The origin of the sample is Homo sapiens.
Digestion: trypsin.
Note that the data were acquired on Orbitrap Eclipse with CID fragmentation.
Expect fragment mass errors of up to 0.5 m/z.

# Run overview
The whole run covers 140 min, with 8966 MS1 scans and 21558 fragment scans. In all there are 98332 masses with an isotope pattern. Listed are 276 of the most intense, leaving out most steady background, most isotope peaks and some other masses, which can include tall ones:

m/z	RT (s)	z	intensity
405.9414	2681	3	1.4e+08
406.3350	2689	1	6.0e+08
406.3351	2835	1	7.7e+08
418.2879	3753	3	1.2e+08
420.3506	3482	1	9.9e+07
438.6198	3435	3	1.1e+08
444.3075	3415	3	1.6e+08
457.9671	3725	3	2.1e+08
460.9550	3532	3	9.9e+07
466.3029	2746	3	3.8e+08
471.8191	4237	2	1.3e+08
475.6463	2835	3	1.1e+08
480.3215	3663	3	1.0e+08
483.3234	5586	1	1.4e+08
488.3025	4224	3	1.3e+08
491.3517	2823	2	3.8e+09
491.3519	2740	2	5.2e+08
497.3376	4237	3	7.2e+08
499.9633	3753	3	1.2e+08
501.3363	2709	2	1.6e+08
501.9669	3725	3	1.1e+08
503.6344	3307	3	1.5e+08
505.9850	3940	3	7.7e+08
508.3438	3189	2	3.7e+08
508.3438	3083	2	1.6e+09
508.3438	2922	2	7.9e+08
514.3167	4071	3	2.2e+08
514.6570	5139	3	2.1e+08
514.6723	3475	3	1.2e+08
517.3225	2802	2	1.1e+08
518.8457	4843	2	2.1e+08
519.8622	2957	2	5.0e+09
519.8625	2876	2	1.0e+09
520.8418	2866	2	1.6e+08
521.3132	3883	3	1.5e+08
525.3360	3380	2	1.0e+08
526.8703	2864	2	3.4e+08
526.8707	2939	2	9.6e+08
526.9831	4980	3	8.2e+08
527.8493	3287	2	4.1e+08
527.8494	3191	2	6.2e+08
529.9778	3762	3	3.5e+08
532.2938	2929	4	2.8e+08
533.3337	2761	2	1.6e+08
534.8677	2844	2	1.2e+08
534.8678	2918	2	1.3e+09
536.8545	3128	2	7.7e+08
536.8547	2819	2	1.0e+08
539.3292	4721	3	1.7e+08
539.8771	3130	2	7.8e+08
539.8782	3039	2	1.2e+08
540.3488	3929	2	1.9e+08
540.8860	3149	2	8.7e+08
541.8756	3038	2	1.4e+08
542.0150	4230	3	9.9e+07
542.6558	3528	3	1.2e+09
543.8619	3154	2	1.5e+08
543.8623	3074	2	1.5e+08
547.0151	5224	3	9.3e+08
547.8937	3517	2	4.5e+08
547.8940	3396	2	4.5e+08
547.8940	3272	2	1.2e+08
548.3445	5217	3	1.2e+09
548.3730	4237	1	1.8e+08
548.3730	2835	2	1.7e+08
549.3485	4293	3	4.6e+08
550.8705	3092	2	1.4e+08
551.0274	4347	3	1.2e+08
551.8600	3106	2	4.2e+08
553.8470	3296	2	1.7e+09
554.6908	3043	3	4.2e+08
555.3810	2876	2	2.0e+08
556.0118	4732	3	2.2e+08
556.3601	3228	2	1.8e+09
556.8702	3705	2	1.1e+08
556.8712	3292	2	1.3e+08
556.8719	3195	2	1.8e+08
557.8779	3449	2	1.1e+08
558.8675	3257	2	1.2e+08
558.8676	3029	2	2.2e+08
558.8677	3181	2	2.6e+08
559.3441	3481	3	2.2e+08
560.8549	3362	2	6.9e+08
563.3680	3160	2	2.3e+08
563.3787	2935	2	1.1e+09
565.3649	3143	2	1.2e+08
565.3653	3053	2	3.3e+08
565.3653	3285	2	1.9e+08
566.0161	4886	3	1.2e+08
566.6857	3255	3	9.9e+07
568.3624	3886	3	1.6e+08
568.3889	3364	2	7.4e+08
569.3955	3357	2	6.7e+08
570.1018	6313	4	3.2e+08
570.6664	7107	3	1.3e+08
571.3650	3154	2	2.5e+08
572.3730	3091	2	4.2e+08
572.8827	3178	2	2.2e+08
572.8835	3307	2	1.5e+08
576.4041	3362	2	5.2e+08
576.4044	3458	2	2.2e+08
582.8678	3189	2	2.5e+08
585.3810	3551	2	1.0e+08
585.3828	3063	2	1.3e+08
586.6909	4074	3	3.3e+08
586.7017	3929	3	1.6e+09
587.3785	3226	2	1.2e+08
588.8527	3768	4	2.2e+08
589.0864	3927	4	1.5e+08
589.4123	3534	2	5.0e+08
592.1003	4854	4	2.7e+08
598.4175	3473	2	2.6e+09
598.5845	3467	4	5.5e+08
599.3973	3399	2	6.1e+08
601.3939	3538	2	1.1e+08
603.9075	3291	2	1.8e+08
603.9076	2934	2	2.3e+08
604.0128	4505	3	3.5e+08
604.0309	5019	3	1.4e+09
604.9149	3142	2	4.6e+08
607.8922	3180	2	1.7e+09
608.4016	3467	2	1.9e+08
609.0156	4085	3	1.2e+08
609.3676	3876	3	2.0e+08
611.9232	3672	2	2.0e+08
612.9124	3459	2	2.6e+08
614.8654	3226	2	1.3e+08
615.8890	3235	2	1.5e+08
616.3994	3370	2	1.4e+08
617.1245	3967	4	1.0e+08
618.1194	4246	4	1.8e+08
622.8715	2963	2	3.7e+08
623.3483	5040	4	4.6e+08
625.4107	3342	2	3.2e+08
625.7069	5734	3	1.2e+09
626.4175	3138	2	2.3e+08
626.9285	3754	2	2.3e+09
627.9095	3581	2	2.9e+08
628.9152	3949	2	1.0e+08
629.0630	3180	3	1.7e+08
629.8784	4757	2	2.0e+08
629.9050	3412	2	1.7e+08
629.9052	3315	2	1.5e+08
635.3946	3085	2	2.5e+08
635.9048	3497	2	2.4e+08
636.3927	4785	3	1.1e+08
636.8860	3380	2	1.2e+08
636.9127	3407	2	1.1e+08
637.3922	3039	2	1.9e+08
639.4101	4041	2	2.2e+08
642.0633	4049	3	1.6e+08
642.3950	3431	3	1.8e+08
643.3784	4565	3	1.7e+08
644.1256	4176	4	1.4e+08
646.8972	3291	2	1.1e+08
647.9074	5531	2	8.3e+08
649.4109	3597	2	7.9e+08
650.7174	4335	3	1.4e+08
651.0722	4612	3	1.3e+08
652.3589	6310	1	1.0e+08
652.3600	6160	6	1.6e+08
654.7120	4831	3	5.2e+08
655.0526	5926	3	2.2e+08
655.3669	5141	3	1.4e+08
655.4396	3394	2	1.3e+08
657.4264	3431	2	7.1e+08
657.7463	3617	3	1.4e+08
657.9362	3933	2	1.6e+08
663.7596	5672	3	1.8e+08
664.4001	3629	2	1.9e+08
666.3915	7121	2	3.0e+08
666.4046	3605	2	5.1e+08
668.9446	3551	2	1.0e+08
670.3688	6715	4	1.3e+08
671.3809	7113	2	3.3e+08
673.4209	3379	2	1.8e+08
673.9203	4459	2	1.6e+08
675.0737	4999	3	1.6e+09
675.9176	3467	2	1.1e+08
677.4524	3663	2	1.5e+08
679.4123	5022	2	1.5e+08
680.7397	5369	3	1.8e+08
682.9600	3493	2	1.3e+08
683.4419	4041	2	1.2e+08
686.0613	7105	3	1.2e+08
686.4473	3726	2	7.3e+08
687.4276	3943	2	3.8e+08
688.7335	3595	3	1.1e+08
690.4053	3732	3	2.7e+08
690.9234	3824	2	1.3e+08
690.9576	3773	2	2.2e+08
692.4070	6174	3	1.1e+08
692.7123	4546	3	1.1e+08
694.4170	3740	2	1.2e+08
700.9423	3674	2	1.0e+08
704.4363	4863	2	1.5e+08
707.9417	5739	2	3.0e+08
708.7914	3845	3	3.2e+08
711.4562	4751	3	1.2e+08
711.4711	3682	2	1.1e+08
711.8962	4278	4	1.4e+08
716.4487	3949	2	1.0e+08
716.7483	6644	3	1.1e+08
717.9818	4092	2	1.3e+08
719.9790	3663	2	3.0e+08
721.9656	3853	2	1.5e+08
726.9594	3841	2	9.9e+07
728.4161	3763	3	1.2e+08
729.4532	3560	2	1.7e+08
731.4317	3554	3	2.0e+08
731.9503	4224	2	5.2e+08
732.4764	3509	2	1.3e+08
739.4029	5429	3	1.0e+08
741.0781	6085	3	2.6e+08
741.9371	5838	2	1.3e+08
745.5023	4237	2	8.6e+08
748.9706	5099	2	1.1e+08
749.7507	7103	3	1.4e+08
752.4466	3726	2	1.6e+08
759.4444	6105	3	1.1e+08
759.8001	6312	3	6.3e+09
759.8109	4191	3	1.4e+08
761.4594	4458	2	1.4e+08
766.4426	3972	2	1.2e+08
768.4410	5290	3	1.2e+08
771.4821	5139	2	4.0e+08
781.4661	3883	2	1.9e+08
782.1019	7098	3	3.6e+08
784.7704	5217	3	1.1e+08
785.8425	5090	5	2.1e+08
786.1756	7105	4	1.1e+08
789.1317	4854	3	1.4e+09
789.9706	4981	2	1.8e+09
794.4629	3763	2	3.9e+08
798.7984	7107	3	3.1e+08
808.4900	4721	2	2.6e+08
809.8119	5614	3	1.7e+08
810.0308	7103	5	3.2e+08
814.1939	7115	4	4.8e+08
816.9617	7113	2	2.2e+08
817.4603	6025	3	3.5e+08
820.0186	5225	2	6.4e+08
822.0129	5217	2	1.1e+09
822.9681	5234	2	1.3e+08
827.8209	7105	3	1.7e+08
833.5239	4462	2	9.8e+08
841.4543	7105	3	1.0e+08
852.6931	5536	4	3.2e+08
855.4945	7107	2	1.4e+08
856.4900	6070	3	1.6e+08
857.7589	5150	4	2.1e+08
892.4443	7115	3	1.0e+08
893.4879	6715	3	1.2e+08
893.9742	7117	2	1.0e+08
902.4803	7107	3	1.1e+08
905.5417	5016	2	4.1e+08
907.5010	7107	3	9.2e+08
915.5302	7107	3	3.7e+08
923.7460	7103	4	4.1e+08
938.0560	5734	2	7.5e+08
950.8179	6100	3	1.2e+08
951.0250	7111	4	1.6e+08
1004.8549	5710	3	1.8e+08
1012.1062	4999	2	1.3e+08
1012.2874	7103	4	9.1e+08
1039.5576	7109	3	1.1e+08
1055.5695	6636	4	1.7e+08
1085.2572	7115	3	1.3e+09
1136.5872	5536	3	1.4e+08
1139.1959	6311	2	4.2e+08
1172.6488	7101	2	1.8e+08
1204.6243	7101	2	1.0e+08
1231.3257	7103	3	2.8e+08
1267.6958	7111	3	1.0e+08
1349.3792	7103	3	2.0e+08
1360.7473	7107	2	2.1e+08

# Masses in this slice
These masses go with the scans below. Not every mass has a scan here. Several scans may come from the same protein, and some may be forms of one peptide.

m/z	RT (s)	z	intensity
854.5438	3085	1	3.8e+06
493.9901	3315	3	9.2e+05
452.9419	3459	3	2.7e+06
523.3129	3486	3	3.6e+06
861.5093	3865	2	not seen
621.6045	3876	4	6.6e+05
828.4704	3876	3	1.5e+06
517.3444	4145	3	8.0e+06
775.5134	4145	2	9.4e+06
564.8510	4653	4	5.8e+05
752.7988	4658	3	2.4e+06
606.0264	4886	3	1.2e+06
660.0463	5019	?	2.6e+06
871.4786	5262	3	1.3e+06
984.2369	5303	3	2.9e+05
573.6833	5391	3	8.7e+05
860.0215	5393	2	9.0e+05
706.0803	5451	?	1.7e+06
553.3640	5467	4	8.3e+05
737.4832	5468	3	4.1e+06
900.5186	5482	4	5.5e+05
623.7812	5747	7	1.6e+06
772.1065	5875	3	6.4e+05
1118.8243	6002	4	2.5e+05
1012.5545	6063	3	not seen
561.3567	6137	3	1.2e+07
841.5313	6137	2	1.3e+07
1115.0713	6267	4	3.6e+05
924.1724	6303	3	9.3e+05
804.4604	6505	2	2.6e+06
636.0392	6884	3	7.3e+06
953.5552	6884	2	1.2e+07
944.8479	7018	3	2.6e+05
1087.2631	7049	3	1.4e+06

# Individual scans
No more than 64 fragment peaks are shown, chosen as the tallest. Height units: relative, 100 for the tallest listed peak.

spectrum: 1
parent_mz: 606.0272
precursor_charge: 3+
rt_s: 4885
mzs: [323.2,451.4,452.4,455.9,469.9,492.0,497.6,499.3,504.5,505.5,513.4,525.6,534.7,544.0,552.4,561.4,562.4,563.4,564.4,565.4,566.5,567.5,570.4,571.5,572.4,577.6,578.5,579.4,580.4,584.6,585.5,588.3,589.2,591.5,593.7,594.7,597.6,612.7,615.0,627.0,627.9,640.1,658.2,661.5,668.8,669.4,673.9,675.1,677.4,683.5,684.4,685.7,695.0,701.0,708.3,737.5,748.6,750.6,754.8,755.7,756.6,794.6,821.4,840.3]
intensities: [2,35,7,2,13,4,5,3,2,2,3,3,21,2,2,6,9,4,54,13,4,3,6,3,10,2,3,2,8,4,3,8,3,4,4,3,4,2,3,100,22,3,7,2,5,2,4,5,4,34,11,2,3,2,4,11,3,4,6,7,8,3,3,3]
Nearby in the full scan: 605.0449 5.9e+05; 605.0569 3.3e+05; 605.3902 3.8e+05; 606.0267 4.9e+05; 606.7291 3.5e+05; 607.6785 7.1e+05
Ions assigned: y1 +K[TMTpro] at 451.4, y2 +I at 564.4, y3 +I at 677.4, b5^2+ at 469.9, b8^2+ +SNI at 627.0, b9^2+ +I at 683.5, y1 isotope at 452.4, y2 isotope at 565.4
Assignment: [TMTpro]-MFQNISNIIK[TMTpro] - probable, 90%
From: G-protein coupled receptor-associated sorting protein 2 (GPRASP2, Q96D09)

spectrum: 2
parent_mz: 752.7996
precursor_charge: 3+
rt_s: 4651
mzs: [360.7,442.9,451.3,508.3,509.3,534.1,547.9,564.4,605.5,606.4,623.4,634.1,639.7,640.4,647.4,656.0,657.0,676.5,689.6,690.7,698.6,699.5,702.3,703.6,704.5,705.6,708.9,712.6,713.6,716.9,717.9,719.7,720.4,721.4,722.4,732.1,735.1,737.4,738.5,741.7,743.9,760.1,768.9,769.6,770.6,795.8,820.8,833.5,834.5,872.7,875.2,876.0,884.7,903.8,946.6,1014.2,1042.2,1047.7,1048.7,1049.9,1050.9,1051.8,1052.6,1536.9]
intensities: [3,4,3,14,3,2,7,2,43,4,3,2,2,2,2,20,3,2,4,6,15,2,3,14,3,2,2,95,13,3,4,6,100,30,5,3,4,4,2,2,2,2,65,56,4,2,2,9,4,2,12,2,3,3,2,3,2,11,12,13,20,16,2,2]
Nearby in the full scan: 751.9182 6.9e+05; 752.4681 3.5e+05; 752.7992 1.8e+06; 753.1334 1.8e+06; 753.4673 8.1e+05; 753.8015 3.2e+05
Ions assigned: y1 +K[TMTpro] at 451.3, y2 +G at 508.3, y3 +D at 623.4, y4 +P at 720.4, y4^2+ at 360.7, y5 +I at 833.5, y6 +L at 946.6, y7 +T at 1047.7, b1 +[TMTpro]-K[TMTpro] at 737.4, b2 +F at 884.7, b2^2+ at 442.9, b4^2+ +PL at 547.9, b5^2+ +D at 605.5, b6^2+ +T at 656.0, b7^2+ +L at 712.6, b8 +I at 1536.9, b8^2+ at 768.9, b10^2+ +PD at 875.2, b11^2+ +G at 903.8, y4-H2O at 702.3, b7-H2O^2+ or y4-NH3 at 703.6, y2 isotope at 509.3, y4 isotope at 721.4, b1 isotope at 738.5, y5 isotope at 834.5
Assignment: [TMTpro]-K[TMTpro]FPLDTLIPDGK[TMTpro] - secure, 99%
From: Vascular endothelial growth factor receptor 1 (FLT1, P17948)

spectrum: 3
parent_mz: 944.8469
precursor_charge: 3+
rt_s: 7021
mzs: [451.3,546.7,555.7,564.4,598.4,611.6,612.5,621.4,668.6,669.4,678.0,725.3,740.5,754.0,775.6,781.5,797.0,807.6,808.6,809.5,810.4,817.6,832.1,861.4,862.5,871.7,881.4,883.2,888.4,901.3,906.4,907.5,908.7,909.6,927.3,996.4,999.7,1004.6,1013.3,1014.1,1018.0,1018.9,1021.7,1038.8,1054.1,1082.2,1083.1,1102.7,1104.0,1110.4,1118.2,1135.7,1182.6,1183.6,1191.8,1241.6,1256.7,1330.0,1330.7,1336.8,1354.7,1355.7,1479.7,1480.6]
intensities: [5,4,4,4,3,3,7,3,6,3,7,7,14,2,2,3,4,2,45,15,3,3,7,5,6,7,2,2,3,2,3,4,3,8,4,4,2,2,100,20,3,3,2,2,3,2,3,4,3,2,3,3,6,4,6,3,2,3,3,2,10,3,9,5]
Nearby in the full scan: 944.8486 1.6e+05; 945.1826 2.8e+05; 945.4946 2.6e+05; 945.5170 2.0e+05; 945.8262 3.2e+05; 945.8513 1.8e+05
Ions assigned: y1 +K[TMTpro] at 451.3, y2 +F at 598.4, y4 +PL at 808.6, y5 +V at 907.5, y6 +N at 1021.7, b6 at 996.4, b10^2+ at 740.5, b13^2+ +SLM at 906.4, b15^2+ +NV at 1013.3, y4 isotope at 809.5
Assignment: [TMTpro]-ENFGPFQNLESLMNVPLFK[TMTpro] - probable, 90%
From: Transcription elongation factor, mitochondrial (TEFM, Q96QE5)

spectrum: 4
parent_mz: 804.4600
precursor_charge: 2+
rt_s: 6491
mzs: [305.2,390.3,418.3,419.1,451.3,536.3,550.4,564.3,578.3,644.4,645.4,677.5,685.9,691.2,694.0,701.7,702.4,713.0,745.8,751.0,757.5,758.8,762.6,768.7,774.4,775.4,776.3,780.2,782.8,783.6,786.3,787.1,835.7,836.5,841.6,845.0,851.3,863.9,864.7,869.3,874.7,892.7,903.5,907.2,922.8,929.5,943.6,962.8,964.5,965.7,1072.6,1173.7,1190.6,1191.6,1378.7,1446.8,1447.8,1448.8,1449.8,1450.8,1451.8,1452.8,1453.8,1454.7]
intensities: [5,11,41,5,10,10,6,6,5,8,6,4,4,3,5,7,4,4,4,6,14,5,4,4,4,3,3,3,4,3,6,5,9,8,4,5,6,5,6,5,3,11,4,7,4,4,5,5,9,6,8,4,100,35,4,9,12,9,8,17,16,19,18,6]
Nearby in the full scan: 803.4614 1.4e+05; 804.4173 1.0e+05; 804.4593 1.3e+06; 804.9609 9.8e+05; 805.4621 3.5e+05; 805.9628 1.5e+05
Ions assigned: y4 at 536.3, y6 +WE at 851.3, y7 +I at 964.5, y9 +PE at 1190.6, b1 +[TMTpro]-L at 418.3, b3 +PE at 644.4, b4 +I at 757.5, b5 +W at 943.6, b6 +E at 1072.6, b7 +T at 1173.7, y2-NH3 at 305.2, a1 at 390.3, b1 isotope at 419.1, y7 isotope at 965.7, y9 isotope at 1191.6
Assignment: [TMTpro]-LPEIWETLFR - secure, 99%
From: Proteasome adapter and scaffold protein ECM29 (ECPAS, Q5VYK3)

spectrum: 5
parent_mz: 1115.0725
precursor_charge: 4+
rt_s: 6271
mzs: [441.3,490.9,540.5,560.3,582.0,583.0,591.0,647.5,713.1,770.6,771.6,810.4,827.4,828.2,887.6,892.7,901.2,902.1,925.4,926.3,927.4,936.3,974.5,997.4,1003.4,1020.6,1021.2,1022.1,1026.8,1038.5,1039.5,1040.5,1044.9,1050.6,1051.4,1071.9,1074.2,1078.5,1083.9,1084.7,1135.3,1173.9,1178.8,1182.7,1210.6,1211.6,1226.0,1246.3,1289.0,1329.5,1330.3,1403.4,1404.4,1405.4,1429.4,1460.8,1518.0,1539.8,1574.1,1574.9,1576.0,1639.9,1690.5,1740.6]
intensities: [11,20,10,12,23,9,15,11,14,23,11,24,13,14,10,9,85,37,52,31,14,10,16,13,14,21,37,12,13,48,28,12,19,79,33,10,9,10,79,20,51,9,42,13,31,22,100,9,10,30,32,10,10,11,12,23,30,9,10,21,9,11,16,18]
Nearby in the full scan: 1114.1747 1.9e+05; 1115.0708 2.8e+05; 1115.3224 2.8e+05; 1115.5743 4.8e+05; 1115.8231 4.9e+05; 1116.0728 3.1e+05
Ions assigned: y7 at 810.4, y8 +N[Deamidated] at 925.4, y9 +L at 1038.5, y11 +TA at 1210.6, y25^2+ at 1329.5, y29^2+ at 1574.1, b3 +[TMTpro]-AAL at 560.3, b6^2+ +PSH at 441.3, b7^2+ +V at 490.9, b8^2+ +V at 540.5, b9^2+ +T at 591.0, b11^2+ +ML at 713.1, b12^2+ +D at 770.6, b13^2+ +N at 827.4, b14^2+ +F at 901.2, b23^3+ at 936.3, b26^3+ +LSA at 1026.8, b27^2+ +A at 1574.9, b27^3+ at 1050.6, b34^3+ at 1289.0, b12 or b26^2+ at 1539.8, y8 isotope at 926.3, y9 isotope at 1039.5, y11 isotope at 1211.6
Assignment: [TMTpro]-AALPSHVVTMLDNFPTNLHPMSQLSAAVTALN[Deamidated]SESNFAR - probable, 90% / [TMTpro]-AALPSHVVTMLDNFPTNLHPMSQLSAAVTALNSESN[Deamidated]FAR - outside chance, 5%
Localization is not certain.
From: Citrate synthase, mitochondrial (CS, O75390)

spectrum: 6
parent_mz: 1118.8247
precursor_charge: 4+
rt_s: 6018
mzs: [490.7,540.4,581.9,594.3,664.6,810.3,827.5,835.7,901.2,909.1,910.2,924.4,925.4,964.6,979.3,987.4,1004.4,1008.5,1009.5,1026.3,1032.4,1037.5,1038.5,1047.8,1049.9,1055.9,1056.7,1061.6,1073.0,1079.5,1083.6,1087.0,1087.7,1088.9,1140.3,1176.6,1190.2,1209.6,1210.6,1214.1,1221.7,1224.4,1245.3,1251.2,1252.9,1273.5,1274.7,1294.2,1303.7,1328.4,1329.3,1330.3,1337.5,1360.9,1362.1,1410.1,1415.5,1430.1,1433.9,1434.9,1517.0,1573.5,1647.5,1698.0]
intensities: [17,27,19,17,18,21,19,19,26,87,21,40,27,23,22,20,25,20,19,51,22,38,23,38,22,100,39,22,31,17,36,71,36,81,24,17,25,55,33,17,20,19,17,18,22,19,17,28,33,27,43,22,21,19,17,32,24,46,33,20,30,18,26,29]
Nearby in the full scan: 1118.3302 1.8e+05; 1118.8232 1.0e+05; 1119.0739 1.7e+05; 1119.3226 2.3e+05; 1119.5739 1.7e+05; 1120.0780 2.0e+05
Against scan 5, this peptide measures about 15.01 Da heavier. Shared peaks include that scan's b8^2+ and y7. Shifted by that mass, divided by the ion's charge: scan 5's b14^2+ to 909.1, b27^3+ to 1055.9.
Ions assigned: y5 at 594.3, y7 +SE at 810.3, y8 +N at 924.4, y9 +L at 1037.5, y11 +TA at 1209.6, y20^2+ at 1047.8, y25^2+ at 1328.4, y28^2+ +DNF at 1517.0, y29^2+ +L at 1573.5, b8 at 1079.5, b8^2+ at 540.4, b10^2+ +TM[Oxidation] at 664.6, b13^2+ +LDN at 835.7, b14^2+ +F at 909.1, b19^2+ at 1190.2, b24^3+ at 979.3, b27^3+ +SAA at 1055.9, b28^3+ +V at 1088.9, b37^3+ at 1410.1, b8-H2O at 1061.6, b25^3+ or b16^2+ at 1008.5, y8 isotope at 925.4, y9 isotope at 1038.5, y11 isotope at 1210.6
Assignment: [TMTpro]-AALPSHVVTM[Oxidation]LDNFPTNLHPMSQLSAAVTALNSESNFAR - favoured, 80% / [TMTpro]-AALPSHVVTMLDNFPTNLHPM[Oxidation]SQLSAAVTALNSESNFAR - outside chance, 10%
Localization is not certain.
From: Citrate synthase, mitochondrial (CS, O75390)

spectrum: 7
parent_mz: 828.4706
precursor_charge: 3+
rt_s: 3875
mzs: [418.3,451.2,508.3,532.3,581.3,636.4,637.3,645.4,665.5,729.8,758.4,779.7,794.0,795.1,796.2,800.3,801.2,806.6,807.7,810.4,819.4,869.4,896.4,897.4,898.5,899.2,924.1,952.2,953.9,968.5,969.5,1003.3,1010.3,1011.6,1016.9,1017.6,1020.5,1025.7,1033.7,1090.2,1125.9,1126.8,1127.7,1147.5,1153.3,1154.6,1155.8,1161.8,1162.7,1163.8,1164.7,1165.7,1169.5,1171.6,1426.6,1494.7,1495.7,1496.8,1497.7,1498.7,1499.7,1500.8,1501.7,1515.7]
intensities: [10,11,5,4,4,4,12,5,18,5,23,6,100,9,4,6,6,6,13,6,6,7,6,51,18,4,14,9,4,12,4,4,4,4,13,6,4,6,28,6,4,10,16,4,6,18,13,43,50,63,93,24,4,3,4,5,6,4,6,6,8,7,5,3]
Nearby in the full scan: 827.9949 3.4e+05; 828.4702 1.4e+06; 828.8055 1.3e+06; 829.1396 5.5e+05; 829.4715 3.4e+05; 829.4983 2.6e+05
Ions assigned: y1 +K[TMTpro] at 451.2, y2 +W at 637.3, y3 +Y at 800.3, y4 +P at 897.4, y5^2+ +K[TMTpro] at 665.5, y7 +GE at 1515.7, y7^2+ at 758.4, y8^2+ +V at 807.7, y10^2+ +C[Carbamidomethyl]Q at 952.2, y11^2+ +Y at 1033.7, b1 +[TMTpro]-I at 418.3, b2 +Y at 581.3, b4 +C[Carbamidomethyl]Q at 869.4, b5 +V at 968.5, b7 +GE at 1154.6, b8^2+ +K[TMTpro] at 794.0, b10^2+ +PY at 924.1, b11^2+ +W at 1016.9, y4 isotope at 898.5, b5 isotope at 969.5, b7 isotope at 1155.8
Assignment: [TMTpro]-IYC[Carbamidomethyl]QVGEK[TMTpro]PYWK[TMTpro] - secure, 99%
From: Thioredoxin domain-containing protein 17 (TXNDC17, Q9BRA2)

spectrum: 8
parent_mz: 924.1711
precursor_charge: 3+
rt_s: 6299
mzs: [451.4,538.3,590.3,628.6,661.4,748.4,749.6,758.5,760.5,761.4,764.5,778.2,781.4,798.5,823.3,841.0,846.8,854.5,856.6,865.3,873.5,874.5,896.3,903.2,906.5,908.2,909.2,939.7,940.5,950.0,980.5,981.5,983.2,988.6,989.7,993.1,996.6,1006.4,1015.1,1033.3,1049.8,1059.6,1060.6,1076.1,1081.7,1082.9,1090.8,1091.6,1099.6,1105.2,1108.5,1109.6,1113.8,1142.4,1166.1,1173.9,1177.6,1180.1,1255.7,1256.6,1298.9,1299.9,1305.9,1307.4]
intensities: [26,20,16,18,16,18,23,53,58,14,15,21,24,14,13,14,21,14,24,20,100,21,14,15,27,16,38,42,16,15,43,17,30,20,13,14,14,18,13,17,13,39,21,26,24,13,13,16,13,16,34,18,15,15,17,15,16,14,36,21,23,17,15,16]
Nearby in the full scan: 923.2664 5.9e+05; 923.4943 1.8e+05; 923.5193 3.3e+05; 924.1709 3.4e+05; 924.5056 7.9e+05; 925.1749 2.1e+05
Ions assigned: y4 at 538.3, y6 +QD at 781.4, y8 +AQ at 980.5, y9 +Q at 1108.5, y10 +F at 1255.7, y15^2+ at 856.6, b3 +[TMTpro]-LGD at 590.3, b4 +A at 661.4, b5 +V at 760.5, b6 +I at 873.5, b12^2+ at 758.5, b14^2+ +FQ at 896.3, b19^2+ at 1173.9, b21^2+ +LH at 1298.9, y6-NH3 at 764.5, b7 or b17^2+ at 1059.6, b5 isotope at 761.4, b6 isotope at 874.5, y8 isotope at 981.5, y9 isotope at 1109.6, y10 isotope at 1256.6
Assignment: [TMTpro]-LGDAVIWGTGQLFQAQQDLLHR - secure, 99%
From: Nuclear pore complex protein Nup160 (NUP160, Q12769)

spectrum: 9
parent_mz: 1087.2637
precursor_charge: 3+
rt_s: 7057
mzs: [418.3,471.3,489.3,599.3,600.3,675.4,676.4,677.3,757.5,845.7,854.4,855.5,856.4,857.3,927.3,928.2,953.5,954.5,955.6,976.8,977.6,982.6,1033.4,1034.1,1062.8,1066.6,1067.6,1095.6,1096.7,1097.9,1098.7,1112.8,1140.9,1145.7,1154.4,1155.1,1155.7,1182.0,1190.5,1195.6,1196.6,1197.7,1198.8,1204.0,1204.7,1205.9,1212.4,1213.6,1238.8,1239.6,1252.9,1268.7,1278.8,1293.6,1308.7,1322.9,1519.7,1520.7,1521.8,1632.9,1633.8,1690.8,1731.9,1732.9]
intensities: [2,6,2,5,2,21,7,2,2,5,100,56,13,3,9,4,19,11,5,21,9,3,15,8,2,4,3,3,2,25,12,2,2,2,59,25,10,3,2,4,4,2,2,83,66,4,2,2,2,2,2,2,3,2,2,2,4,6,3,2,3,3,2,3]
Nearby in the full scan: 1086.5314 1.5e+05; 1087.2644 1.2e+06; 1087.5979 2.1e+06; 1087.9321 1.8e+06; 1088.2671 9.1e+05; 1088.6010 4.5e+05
Ions assigned: y6 at 599.3, y8 +SA at 757.5, y9 +P at 854.4, y10 +V at 953.5, y11 +L at 1066.6, y12 +E at 1195.6, b1 +[TMTpro]-L at 418.3, b2 +A at 489.3, b3 +W at 675.4, b6 +PPL at 982.6, b7 +L at 1095.6, b14^2+ at 927.3, b15^2+ +V at 976.8, b16^2+ +L at 1033.4, b17^2+ +E at 1097.9, b18^2+ +L at 1154.4, b19^2+ +V at 1204.0, y6 isotope at 600.3, b3 isotope at 676.4, y9 isotope at 855.5, y10 isotope at 954.5, y11 isotope at 1067.6, b7 isotope at 1096.7
Assignment: [TMTpro]-LAWPPLLTADSGYYVLELVPSAQPGAAR - secure, 99%
From: von Willebrand factor A domain-containing protein 1 (VWA1, Q6PCB0)

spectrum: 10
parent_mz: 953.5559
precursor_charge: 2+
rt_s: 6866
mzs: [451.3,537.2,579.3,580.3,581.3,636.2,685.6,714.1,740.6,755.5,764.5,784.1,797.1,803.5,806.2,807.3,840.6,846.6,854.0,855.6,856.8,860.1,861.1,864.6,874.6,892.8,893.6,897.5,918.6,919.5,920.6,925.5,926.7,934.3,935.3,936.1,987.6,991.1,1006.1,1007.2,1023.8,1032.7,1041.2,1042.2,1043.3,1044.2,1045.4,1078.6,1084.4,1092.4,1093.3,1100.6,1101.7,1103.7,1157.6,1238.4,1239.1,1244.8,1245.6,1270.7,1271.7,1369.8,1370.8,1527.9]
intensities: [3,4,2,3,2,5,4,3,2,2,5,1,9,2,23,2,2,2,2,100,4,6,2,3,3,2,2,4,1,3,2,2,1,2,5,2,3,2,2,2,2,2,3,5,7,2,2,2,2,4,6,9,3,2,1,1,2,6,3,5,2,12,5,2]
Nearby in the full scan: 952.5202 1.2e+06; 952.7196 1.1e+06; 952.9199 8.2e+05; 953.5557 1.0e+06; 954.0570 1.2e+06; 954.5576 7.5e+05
Ions assigned: y5 at 537.2, y6 +V at 636.2, y8 +GL at 806.2, y9 +L at 919.5, b6 at 803.5, b7 +A at 874.6, b8 +L at 987.6, b9 +L at 1100.6, b11 +GL at 1270.7, b12 +V at 1369.8, b14 +GT at 1527.9, y8 isotope at 807.3, y9 isotope at 920.6, b9 isotope at 1101.7, b11 isotope at 1271.7, b12 isotope at 1370.8
Assignment: [TMTpro]-GALGSIALLGLVGTTVC[Carbamidomethyl] - secure, 99%
From: Glutathione S-transferase 3, mitochondrial (MGST3, O14880)

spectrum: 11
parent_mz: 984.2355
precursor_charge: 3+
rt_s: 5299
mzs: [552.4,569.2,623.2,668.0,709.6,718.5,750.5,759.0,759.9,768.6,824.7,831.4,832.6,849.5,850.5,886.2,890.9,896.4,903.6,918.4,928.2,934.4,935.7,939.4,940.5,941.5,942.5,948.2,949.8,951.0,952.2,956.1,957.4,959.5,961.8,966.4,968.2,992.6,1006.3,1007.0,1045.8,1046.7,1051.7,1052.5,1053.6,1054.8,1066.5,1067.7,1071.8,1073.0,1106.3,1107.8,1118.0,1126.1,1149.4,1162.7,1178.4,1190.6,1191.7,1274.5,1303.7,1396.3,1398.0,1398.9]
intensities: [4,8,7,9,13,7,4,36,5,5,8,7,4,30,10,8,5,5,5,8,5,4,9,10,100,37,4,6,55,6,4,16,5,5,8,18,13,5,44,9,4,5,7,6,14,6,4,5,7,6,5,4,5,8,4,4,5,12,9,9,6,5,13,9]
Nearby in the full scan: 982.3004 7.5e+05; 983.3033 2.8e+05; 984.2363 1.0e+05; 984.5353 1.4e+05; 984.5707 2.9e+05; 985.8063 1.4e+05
Ions assigned: y2 +TK[TMTpro] at 552.4, y5 +PQY at 940.5, y6 +I at 1053.6, y7 +H at 1190.6, y8 +I at 1303.7, y16^2+ at 1051.7, y21^2+ at 1274.5, b5 at 750.5, b6 +V at 849.5, b11^2+ at 668.0, b12^2+ +T at 718.5, b16^2+ at 949.8, b17^2+ +I at 1006.3, b6-H2O at 831.4, b6-H2O isotope at 832.6, b6 isotope at 850.5, y5 isotope at 941.5, y7 isotope at 1191.7
Assignment: [TMTpro]-VTTGSVPVSMATVIIHIPQYTK[TMTpro] - probable, 90%
From: Integrin alpha-2 (ITGA2, P17301)

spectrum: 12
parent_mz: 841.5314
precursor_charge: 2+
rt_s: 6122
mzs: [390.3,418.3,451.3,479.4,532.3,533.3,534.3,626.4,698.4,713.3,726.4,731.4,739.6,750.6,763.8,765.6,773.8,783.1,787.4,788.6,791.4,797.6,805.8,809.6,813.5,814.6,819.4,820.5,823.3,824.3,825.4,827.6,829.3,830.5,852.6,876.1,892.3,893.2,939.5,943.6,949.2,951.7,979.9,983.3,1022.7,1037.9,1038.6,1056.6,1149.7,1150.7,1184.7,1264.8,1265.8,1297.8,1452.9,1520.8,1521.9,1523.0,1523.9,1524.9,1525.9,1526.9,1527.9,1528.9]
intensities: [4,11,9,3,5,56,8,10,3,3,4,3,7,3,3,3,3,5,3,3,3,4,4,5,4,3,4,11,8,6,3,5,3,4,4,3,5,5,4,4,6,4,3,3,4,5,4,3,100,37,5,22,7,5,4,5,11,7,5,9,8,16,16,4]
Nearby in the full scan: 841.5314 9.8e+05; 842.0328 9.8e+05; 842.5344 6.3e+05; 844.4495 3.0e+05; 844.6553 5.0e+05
Ions assigned: y6 at 626.4, y7 +L at 739.6, y8 +L at 852.6, y9 +V at 951.7, y11 +PT at 1149.7, y12 +D at 1264.8, b1 +[TMTpro]-I at 418.3, b2 +D at 533.3, b4 +PT at 731.4, b5 +V at 830.5, b6 +L at 943.6, b7 +L at 1056.6, b9 +GA at 1184.7, b10 +L at 1297.8, b7-H2O at 1038.6, a1 at 390.3, b2 isotope at 534.3, y11 isotope at 1150.7, y12 isotope at 1265.8
Assignment: [TMTpro]-IDPTVLLGALPLR - secure, 99%
From: Phosphatidylglycerophosphatase and protein-tyrosine phosphatase 1 (PTPMT1, Q8WUK0)

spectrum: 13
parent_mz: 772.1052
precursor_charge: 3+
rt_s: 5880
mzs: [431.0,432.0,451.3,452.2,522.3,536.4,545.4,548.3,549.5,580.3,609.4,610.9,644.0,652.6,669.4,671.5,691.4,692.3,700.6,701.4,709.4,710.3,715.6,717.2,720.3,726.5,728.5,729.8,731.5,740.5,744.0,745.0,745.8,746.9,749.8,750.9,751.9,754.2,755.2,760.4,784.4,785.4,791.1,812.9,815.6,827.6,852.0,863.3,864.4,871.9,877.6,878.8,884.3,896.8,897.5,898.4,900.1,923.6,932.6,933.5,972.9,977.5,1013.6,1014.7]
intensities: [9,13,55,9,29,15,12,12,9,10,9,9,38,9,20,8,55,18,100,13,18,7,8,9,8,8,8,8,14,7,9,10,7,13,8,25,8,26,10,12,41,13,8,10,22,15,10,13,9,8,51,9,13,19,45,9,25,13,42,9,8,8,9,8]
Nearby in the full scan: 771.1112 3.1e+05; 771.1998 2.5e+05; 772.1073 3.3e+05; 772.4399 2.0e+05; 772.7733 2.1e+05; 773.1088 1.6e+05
Ions assigned: y1 +K[TMTpro] at 451.3, y2 +A at 522.3, y3 +M[Oxidation] at 669.4, y4 +D at 784.4, y5 +I at 897.5, y12^2+ at 812.9, b3 +[TMTpro]-TWV at 691.4, b7^2+ at 545.4, b8^2+ +Q at 609.4, b10^2+ +SL at 709.4, b14^2+ at 932.6, b9-H2O^2+ at 644.0, b10-H2O^2+ at 700.6, b14-H2O^2+ at 923.6, y1 isotope at 452.2, b3 isotope at 692.3, y4 isotope at 785.4, y5 isotope at 898.4
Assignment: [TMTpro]-TWVPTSLQSLIDM[Oxidation]AK[TMTpro] - secure, 99%
From: Tuftelin-interacting protein 11 (TFIP11, Q9UBB9)

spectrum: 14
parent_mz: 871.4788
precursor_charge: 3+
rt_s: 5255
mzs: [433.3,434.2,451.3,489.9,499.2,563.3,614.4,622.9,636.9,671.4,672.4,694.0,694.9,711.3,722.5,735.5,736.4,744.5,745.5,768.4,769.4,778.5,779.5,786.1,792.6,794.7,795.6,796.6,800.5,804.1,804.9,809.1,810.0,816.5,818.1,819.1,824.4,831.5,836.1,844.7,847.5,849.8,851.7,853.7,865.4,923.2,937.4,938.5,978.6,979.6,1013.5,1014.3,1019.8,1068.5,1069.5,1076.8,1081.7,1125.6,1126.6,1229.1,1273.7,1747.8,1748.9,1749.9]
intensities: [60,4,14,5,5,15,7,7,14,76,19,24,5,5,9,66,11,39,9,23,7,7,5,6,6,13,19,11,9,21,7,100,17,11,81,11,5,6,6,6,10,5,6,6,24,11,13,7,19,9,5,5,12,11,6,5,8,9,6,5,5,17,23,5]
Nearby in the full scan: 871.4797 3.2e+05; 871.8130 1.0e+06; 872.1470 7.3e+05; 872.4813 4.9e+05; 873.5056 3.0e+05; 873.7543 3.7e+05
Ions assigned: y1 +K[TMTpro] at 451.3, y2 +Y at 614.4, y3 +G at 671.4, y4 +P at 768.4, y5 +P at 865.4, y6 +L at 978.6, y6^2+ at 489.9, y7 +F at 1125.6, b2 +[TMTpro]-GH at 499.2, b4 +PD at 711.3, b5 +L at 824.4, b6 +I at 937.4, b7 +M at 1068.5, b9^2+ +GF at 636.9, b10^2+ +N at 694.0, b12^2+ +TF at 818.1, b13 +L at 1747.8, b14^2+ +P at 923.2, b17^2+ +PGY at 1081.7, y5-H2O at 847.5, b12-H2O^2+ at 809.1, y5^2+ or y1-H2O at 433.3, b8^2+ or y7^2+ at 563.3, b11-H2O^2+ or y10-H2O^2+ at 735.5, y10^2+ or b11^2+ at 744.5, y3 isotope at 672.4, y4 isotope at 769.4, b6 isotope at 938.5, y6 isotope at 979.6, b7 isotope at 1069.5, y7 isotope at 1126.6, b13 isotope at 1748.9
Assignment: [TMTpro]-GHPDLIMGFNTFLPPGYK[TMTpro] - secure, 99%
From: Paired amphipathic helix protein Sin3a (SIN3A, Q96ST3)

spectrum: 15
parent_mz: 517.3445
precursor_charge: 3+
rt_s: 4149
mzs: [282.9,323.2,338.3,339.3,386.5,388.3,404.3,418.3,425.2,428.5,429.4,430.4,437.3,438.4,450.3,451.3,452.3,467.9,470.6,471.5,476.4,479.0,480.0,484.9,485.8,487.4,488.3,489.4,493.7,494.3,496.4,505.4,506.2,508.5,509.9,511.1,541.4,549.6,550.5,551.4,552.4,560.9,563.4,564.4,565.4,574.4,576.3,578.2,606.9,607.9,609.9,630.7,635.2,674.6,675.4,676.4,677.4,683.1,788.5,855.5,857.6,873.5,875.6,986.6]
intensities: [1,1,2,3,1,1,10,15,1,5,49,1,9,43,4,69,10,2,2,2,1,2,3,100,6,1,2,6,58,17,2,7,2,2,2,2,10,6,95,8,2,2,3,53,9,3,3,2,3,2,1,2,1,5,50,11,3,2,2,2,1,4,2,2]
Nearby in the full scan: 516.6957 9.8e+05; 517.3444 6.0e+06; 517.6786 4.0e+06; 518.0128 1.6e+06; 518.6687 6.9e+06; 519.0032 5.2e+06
Ions assigned: y1 +K[TMTpro] at 451.3, y2 +L at 564.4, y3^2+ +L at 339.3, y5^2+ +PT at 438.4, b1 +[TMTpro]-V at 404.3, b2 +T at 505.4, b3 +A at 576.3, b4 +V at 675.4, b6 +PT at 873.5, b6^2+ at 437.3, b7 +L at 986.6, b7^2+ at 493.7, b8^2+ +L at 550.5, y5-H2O^2+ at 429.4, b7-H2O^2+ at 484.9, b8-H2O^2+ at 541.4, y1 isotope at 452.3, y2 isotope at 565.4, b4 isotope at 676.4
Assignment: [TMTpro]-VTAVPTLLK[TMTpro] - secure, 99%
From: Thioredoxin domain-containing protein 17 (TXNDC17, Q9BRA2)

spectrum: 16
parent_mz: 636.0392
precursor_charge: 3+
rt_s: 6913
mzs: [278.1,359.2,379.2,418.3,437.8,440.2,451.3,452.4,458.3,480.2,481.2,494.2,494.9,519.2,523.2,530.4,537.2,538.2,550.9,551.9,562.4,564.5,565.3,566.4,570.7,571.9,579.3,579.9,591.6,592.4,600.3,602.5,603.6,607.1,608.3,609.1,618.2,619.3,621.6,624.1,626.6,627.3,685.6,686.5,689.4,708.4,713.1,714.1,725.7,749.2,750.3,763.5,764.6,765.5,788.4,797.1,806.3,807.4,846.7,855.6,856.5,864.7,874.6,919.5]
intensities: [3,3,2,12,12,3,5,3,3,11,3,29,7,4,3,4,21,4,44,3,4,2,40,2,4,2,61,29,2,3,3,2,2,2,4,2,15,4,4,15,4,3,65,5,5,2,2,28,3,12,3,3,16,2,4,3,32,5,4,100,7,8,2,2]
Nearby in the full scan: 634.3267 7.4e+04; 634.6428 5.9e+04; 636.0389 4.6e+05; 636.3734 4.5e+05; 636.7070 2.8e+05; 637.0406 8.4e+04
Same neutral mass as scan 10, at another charge. Recurring here: that scan's b7, y5, y8 and y9.
Ions assigned: y2 +VC[Carbamidomethyl] at 278.1, y3 +T at 379.2, y4 +T at 480.2, y5 +G at 537.2, y7 +LV at 749.2, y8 +G at 806.3, y9 +L at 919.5, b7 at 874.6, b7^2+ at 437.8, b8^2+ +L at 494.2, b9^2+ +L at 550.9, b10^2+ +G at 579.3, b12^2+ +LV at 685.6, b13^2+ +G at 714.1, b14^2+ +T at 764.6, b16^2+ +TV at 864.7, y5-H2O at 519.2, y6-H2O at 618.2, b16-H2O^2+ at 855.6, y4 isotope at 481.2, y5 isotope at 538.2, y6-H2O isotope at 619.3, y7 isotope at 750.3, y8 isotope at 807.4
Assignment: [TMTpro]-GALGSIALLGLVGTTVC[Carbamidomethyl] - probable, 90%
From: Glutathione S-transferase 3, mitochondrial (MGST3, O14880)

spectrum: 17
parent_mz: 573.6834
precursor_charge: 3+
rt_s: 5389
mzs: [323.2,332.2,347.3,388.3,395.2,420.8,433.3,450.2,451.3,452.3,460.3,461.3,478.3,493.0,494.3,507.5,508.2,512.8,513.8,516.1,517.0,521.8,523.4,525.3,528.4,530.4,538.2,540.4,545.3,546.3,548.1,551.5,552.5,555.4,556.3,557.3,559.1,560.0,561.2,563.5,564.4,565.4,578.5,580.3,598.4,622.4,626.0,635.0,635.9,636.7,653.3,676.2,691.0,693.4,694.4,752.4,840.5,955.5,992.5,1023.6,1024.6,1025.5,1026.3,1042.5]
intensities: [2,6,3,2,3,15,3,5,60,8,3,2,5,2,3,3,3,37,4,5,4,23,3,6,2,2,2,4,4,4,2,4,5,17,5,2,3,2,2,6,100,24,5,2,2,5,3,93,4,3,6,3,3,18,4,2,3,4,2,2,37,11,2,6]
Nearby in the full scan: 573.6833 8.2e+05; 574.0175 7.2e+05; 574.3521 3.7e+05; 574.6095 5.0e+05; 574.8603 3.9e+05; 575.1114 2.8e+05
Ions assigned: y1 +K[TMTpro] at 451.3, y2 +L at 564.4, b2 +[TMTpro]-QF at 580.3, b3 +L at 693.4, b4 +F at 840.5, b4^2+ at 420.8, b5 +D at 955.5, b6 +S at 1042.5, b6^2+ at 521.8, b8^2+ +IL at 635.0, b6-H2O at 1024.6, b6-H2O^2+ at 512.8, y1 isotope at 452.3, y2 isotope at 565.4, b3 isotope at 694.4, b6-H2O isotope at 1025.5
Assignment: [TMTpro]-QFLFDSILK[TMTpro] - secure, 99%
From: Transcription elongation factor, mitochondrial (TEFM, Q96QE5)

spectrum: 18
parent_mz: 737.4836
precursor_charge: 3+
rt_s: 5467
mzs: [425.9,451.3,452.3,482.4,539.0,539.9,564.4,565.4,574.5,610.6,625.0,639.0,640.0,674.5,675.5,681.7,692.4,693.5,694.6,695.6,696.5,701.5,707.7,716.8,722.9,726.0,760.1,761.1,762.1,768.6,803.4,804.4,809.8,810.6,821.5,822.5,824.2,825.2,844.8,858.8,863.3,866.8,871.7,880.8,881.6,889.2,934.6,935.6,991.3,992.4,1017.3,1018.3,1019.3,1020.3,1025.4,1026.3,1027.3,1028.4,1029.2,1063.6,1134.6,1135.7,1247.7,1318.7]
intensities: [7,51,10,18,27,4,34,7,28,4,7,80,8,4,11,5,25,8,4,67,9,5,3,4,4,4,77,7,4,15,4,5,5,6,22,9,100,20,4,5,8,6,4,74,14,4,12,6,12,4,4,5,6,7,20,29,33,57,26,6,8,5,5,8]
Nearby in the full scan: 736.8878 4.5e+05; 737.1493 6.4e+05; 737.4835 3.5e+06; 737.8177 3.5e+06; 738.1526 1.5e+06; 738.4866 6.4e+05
Ions assigned: y1 +K[TMTpro] at 451.3, y2 +L at 564.4, y3 +Q at 692.4, y4 +E at 821.5, y5 +L at 934.6, y6 +E at 1063.6, y7 +A at 1134.6, y8 +L at 1247.7, b2^2+ +[TMTpro]-K[TMTpro]I at 425.9, b3^2+ +L at 482.4, b4^2+ +L at 539.0, b5^2+ +A at 574.5, b6^2+ +E at 639.0, b7^2+ +L at 695.6, b8^2+ +E at 760.1, b9^2+ +Q at 824.2, b10^2+ +L at 880.8, y3-H2O at 674.5, y3-NH3 at 675.5, y4-H2O at 803.4, y1 isotope at 452.3, y3 isotope at 693.5, y4 isotope at 822.5, y7 isotope at 1135.7
Assignment: [TMTpro]-K[TMTpro]ILLAELEQLK[TMTpro] - secure, 99%
From: Vimentin (VIM, P08670)

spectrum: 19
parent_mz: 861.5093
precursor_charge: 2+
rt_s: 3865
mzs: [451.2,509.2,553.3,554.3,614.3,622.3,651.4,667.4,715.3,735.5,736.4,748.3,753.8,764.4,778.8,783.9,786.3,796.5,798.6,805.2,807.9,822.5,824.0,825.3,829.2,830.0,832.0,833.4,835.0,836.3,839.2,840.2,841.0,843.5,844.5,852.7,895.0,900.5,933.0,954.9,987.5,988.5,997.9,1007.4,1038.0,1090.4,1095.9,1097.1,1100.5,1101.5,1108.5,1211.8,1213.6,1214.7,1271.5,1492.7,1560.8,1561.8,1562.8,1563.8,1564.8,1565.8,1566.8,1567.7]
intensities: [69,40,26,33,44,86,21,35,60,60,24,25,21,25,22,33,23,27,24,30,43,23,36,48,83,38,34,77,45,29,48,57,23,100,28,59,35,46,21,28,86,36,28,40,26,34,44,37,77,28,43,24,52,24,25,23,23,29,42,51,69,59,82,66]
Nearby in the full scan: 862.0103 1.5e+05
Ions assigned: y1 +K[TMTpro] at 451.2, y2 +Y at 614.3, y3 +T at 715.3, y4 +A at 786.3, y5 +N at 900.5, y6 +S at 987.5, y7 +I at 1100.5, y8 +I at 1213.6, b2 +[TMTpro]-GF at 509.2, b3 +I at 622.3, b4 +I at 735.5, b5 +S at 822.5, b7 +NA at 1007.4, b8 +T at 1108.5, prec-H2O^2+ at 852.7, b4 isotope at 736.4, y6 isotope at 988.5, y7 isotope at 1101.5, y8 isotope at 1214.7
Assignment: [TMTpro]-GFIISNATYK[TMTpro] - secure, 99%
From: Vascular endothelial growth factor receptor 1 (FLT1, P17948)

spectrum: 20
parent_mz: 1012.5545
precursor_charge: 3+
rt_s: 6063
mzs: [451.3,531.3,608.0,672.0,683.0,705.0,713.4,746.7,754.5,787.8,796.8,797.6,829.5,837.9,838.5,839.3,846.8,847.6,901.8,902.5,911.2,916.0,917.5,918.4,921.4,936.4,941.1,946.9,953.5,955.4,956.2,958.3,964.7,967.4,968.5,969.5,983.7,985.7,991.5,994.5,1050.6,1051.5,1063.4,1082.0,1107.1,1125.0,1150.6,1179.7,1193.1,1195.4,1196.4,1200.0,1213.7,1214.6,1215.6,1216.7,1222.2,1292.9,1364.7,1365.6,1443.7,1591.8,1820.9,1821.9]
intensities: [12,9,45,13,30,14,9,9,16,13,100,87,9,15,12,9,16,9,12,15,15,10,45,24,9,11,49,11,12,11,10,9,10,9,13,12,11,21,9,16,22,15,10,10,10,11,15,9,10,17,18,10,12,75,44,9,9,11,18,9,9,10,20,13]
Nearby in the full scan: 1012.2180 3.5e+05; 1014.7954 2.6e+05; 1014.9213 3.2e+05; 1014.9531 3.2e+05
Ions assigned: nothing assigned
Assignment: unidentified

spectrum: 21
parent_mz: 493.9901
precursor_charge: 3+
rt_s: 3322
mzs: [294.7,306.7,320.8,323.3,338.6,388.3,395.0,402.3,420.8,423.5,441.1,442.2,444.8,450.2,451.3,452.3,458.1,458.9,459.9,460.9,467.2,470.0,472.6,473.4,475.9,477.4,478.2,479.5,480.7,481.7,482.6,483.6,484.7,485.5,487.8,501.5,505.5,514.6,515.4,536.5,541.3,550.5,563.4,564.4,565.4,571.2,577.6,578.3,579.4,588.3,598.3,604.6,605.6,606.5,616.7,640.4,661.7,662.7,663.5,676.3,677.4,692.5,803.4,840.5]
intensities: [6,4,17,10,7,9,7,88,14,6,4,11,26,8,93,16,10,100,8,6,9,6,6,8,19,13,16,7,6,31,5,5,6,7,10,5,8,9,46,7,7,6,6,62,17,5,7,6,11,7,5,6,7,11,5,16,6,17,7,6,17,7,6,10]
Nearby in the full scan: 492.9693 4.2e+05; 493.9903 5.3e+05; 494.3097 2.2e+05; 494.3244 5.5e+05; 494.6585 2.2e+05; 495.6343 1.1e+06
Ions assigned: y1 +K[TMTpro] at 451.3, y2 +L at 564.4, y3 +I at 677.4, y4 +Y at 840.5, y4^2+ at 420.8, b1 +[TMTpro]-H at 442.2, b2 +V at 541.3, b3 +V at 640.4, b3^2+ at 320.8, b4 +Y at 803.4, b4^2+ at 402.3, b5^2+ +I at 458.9, b6^2+ +L at 515.4, y1 isotope at 452.3, y2 isotope at 565.4
Assignment: [TMTpro]-HVVYILK[TMTpro] - uncertain, 50% / [TMTpro]-HVVYLLK[TMTpro] - uncertain, 50%
These differ only by I and L, which have the same mass.
From: Disintegrin and metalloproteinase domain-containing protein 30 (ADAM30, Q9UKF2) (or a close relative)

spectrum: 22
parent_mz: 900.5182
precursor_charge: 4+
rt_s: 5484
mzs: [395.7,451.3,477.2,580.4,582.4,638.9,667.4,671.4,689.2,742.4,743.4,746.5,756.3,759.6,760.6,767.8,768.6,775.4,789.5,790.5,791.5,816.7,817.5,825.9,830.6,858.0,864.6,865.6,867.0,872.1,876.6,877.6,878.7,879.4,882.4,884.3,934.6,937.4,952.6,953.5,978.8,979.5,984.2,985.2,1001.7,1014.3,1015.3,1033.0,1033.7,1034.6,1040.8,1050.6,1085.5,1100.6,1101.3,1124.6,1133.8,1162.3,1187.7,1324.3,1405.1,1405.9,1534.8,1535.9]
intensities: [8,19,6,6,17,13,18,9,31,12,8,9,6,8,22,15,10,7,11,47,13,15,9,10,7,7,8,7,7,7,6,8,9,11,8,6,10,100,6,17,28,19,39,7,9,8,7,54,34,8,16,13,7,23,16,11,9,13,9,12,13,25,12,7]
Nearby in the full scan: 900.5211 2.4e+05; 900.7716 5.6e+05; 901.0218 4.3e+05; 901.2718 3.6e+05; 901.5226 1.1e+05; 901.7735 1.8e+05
Ions assigned: y1 +K[TMTpro] at 451.3, y2 +E at 580.4, y4 +PL at 790.5, y4^2+ at 395.7, y5 +Y at 953.5, y5^2+ at 477.2, y11 at 1534.8, y11^2+ at 767.8, y12^2+ +K[TMTpro] at 984.2, y13^2+ +L at 1040.8, y14^2+ +W at 1133.8, y14^3+ at 756.3, y15^2+ +G at 1162.3, y15^3+ at 775.4, b5 at 759.6, b6 +A at 830.6, b9^2+ +GM[Oxidation]E at 582.4, b12^2+ +IGW at 760.6, b14^2+ +LK[TMTpro] at 1033.0, b17^2+ +PVI at 1187.7, b21^2+ at 1405.1, b5-NH3 at 742.4, y4 isotope at 791.5, y11 isotope at 1535.9
Assignment: [TMTpro]-AAALQAGM[Oxidation]EIGWLK[TMTpro]PVIGSQYPLEK[TMTpro] - secure, 99%
From: Quinone oxidoreductase (CRYZ, Q08257)

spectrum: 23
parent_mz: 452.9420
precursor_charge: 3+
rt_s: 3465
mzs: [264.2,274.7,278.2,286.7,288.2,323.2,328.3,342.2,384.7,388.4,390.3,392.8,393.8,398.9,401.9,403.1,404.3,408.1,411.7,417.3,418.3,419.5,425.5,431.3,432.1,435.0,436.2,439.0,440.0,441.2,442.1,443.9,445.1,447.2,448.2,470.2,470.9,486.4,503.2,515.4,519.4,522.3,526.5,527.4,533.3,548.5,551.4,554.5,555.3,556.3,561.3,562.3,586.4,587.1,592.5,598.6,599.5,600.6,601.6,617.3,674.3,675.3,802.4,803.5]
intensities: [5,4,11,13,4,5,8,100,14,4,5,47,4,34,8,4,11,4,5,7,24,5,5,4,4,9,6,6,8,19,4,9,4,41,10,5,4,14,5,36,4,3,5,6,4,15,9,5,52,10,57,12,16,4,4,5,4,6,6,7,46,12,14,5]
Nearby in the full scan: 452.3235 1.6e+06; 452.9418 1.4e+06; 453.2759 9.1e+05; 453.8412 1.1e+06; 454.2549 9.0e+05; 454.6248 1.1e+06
Ions assigned: y2 +LR at 288.2, y3 +C[Carbamidomethyl] at 448.2, y4 +L at 561.3, y5 +I at 674.3, y6 +Q at 802.4, y7^2+ +H at 470.2, b1 +[TMTpro]-L at 418.3, b2 +H at 555.3, b2^2+ at 278.2, b3^2+ +Q at 342.2, b4^2+ +I at 398.9, prec-H2O^3+ at 447.2, b1 isotope at 419.5, b2 isotope at 556.3, y4 isotope at 562.3, y5 isotope at 675.3, y6 isotope at 803.5
Assignment: [TMTpro]-LHQILC[Carbamidomethyl]LR - secure, 99%
From: Paired amphipathic helix protein Sin3a (SIN3A, Q96ST3)

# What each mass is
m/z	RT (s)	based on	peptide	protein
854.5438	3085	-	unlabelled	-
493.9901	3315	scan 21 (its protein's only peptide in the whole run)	[TMTpro]-HVVYILK[TMTpro] (I or L uncertain)	ADAM30 (or a close relative) (rests on one peptide)
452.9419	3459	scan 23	[TMTpro]-LHQILC[Carbamidomethyl]LR	SIN3A
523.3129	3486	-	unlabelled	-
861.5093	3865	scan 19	[TMTpro]-GFIISNATYK[TMTpro]	FLT1
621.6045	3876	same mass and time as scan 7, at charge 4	[TMTpro]-IYC[Carbamidomethyl]QVGEK[TMTpro]PYWK[TMTpro]	TXNDC17
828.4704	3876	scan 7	[TMTpro]-IYC[Carbamidomethyl]QVGEK[TMTpro]PYWK[TMTpro]	TXNDC17
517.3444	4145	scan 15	[TMTpro]-VTAVPTLLK[TMTpro]	TXNDC17
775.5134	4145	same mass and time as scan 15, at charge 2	[TMTpro]-VTAVPTLLK[TMTpro]	TXNDC17
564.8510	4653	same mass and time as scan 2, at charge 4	[TMTpro]-K[TMTpro]FPLDTLIPDGK[TMTpro]	FLT1
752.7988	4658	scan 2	[TMTpro]-K[TMTpro]FPLDTLIPDGK[TMTpro]	FLT1
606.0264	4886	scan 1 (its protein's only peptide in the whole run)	[TMTpro]-MFQNISNIIK[TMTpro]	GPRASP2 (rests on one peptide)
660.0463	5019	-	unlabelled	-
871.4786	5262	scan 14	[TMTpro]-GHPDLIMGFNTFLPPGYK[TMTpro]	SIN3A
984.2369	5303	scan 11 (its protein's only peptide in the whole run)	[TMTpro]-VTTGSVPVSMATVIIHIPQYTK[TMTpro]	ITGA2 (rests on one peptide)
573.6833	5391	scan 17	[TMTpro]-QFLFDSILK[TMTpro]	TEFM
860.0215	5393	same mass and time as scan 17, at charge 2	[TMTpro]-QFLFDSILK[TMTpro]	TEFM
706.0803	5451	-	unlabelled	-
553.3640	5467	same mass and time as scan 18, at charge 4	[TMTpro]-K[TMTpro]ILLAELEQLK[TMTpro]	VIM
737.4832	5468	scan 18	[TMTpro]-K[TMTpro]ILLAELEQLK[TMTpro]	VIM
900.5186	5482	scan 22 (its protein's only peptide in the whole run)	[TMTpro]-AAALQAGM[Oxidation]EIGWLK[TMTpro]PVIGSQYPLEK[TMTpro]	CRYZ (rests on one peptide)
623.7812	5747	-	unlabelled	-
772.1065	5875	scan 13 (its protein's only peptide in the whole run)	[TMTpro]-TWVPTSLQSLIDM[Oxidation]AK[TMTpro]	TFIP11 (rests on one peptide)
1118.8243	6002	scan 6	[TMTpro]-AALPSHVVTM[Oxidation]LDNFPTNLHPMSQLSAAVTALNSESNFAR (site uncertain)	CS
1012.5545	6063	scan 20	unlabelled	-
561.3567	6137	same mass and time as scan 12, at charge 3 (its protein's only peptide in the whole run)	[TMTpro]-IDPTVLLGALPLR	PTPMT1 (rests on one peptide)
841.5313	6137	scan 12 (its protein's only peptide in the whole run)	[TMTpro]-IDPTVLLGALPLR	PTPMT1 (rests on one peptide)
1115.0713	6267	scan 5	[TMTpro]-AALPSHVVTMLDNFPTNLHPMSQLSAAVTALN[Deamidated]SESNFAR (site uncertain)	CS
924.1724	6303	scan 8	[TMTpro]-LGDAVIWGTGQLFQAQQDLLHR	NUP160
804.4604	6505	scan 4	[TMTpro]-LPEIWETLFR	ECPAS
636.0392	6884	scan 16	[TMTpro]-GALGSIALLGLVGTTVC[Carbamidomethyl]	MGST3
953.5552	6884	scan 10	[TMTpro]-GALGSIALLGLVGTTVC[Carbamidomethyl]	MGST3
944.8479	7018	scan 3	[TMTpro]-ENFGPFQNLESLMNVPLFK[TMTpro]	TEFM
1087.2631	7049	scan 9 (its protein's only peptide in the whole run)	[TMTpro]-LAWPPLLTADSGYYVLELVPSAQPGAAR	VWA1 (rests on one peptide)

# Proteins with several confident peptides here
- Scans 2 and 19: 2 peptides of Vascular endothelial growth factor receptor 1 (FLT1, P17948). These scans cover residues 171-182 and 191-200 of its 1338 residues.
- Scans 3 and 17: 2 peptides of Transcription elongation factor, mitochondrial (TEFM, Q96QE5). These scans cover residues 104-122 and 302-310 of its 360 residues.
- Scans 7 and 15: 2 peptides of Thioredoxin domain-containing protein 17 (TXNDC17, Q9BRA2). These scans cover residues 67-78 and 90-98 of its 123 residues.
- Scans 14 and 23: 2 peptides of Paired amphipathic helix protein Sin3a (SIN3A, Q96ST3). These scans cover residues 174-191 and 898-905 of its 1273 residues.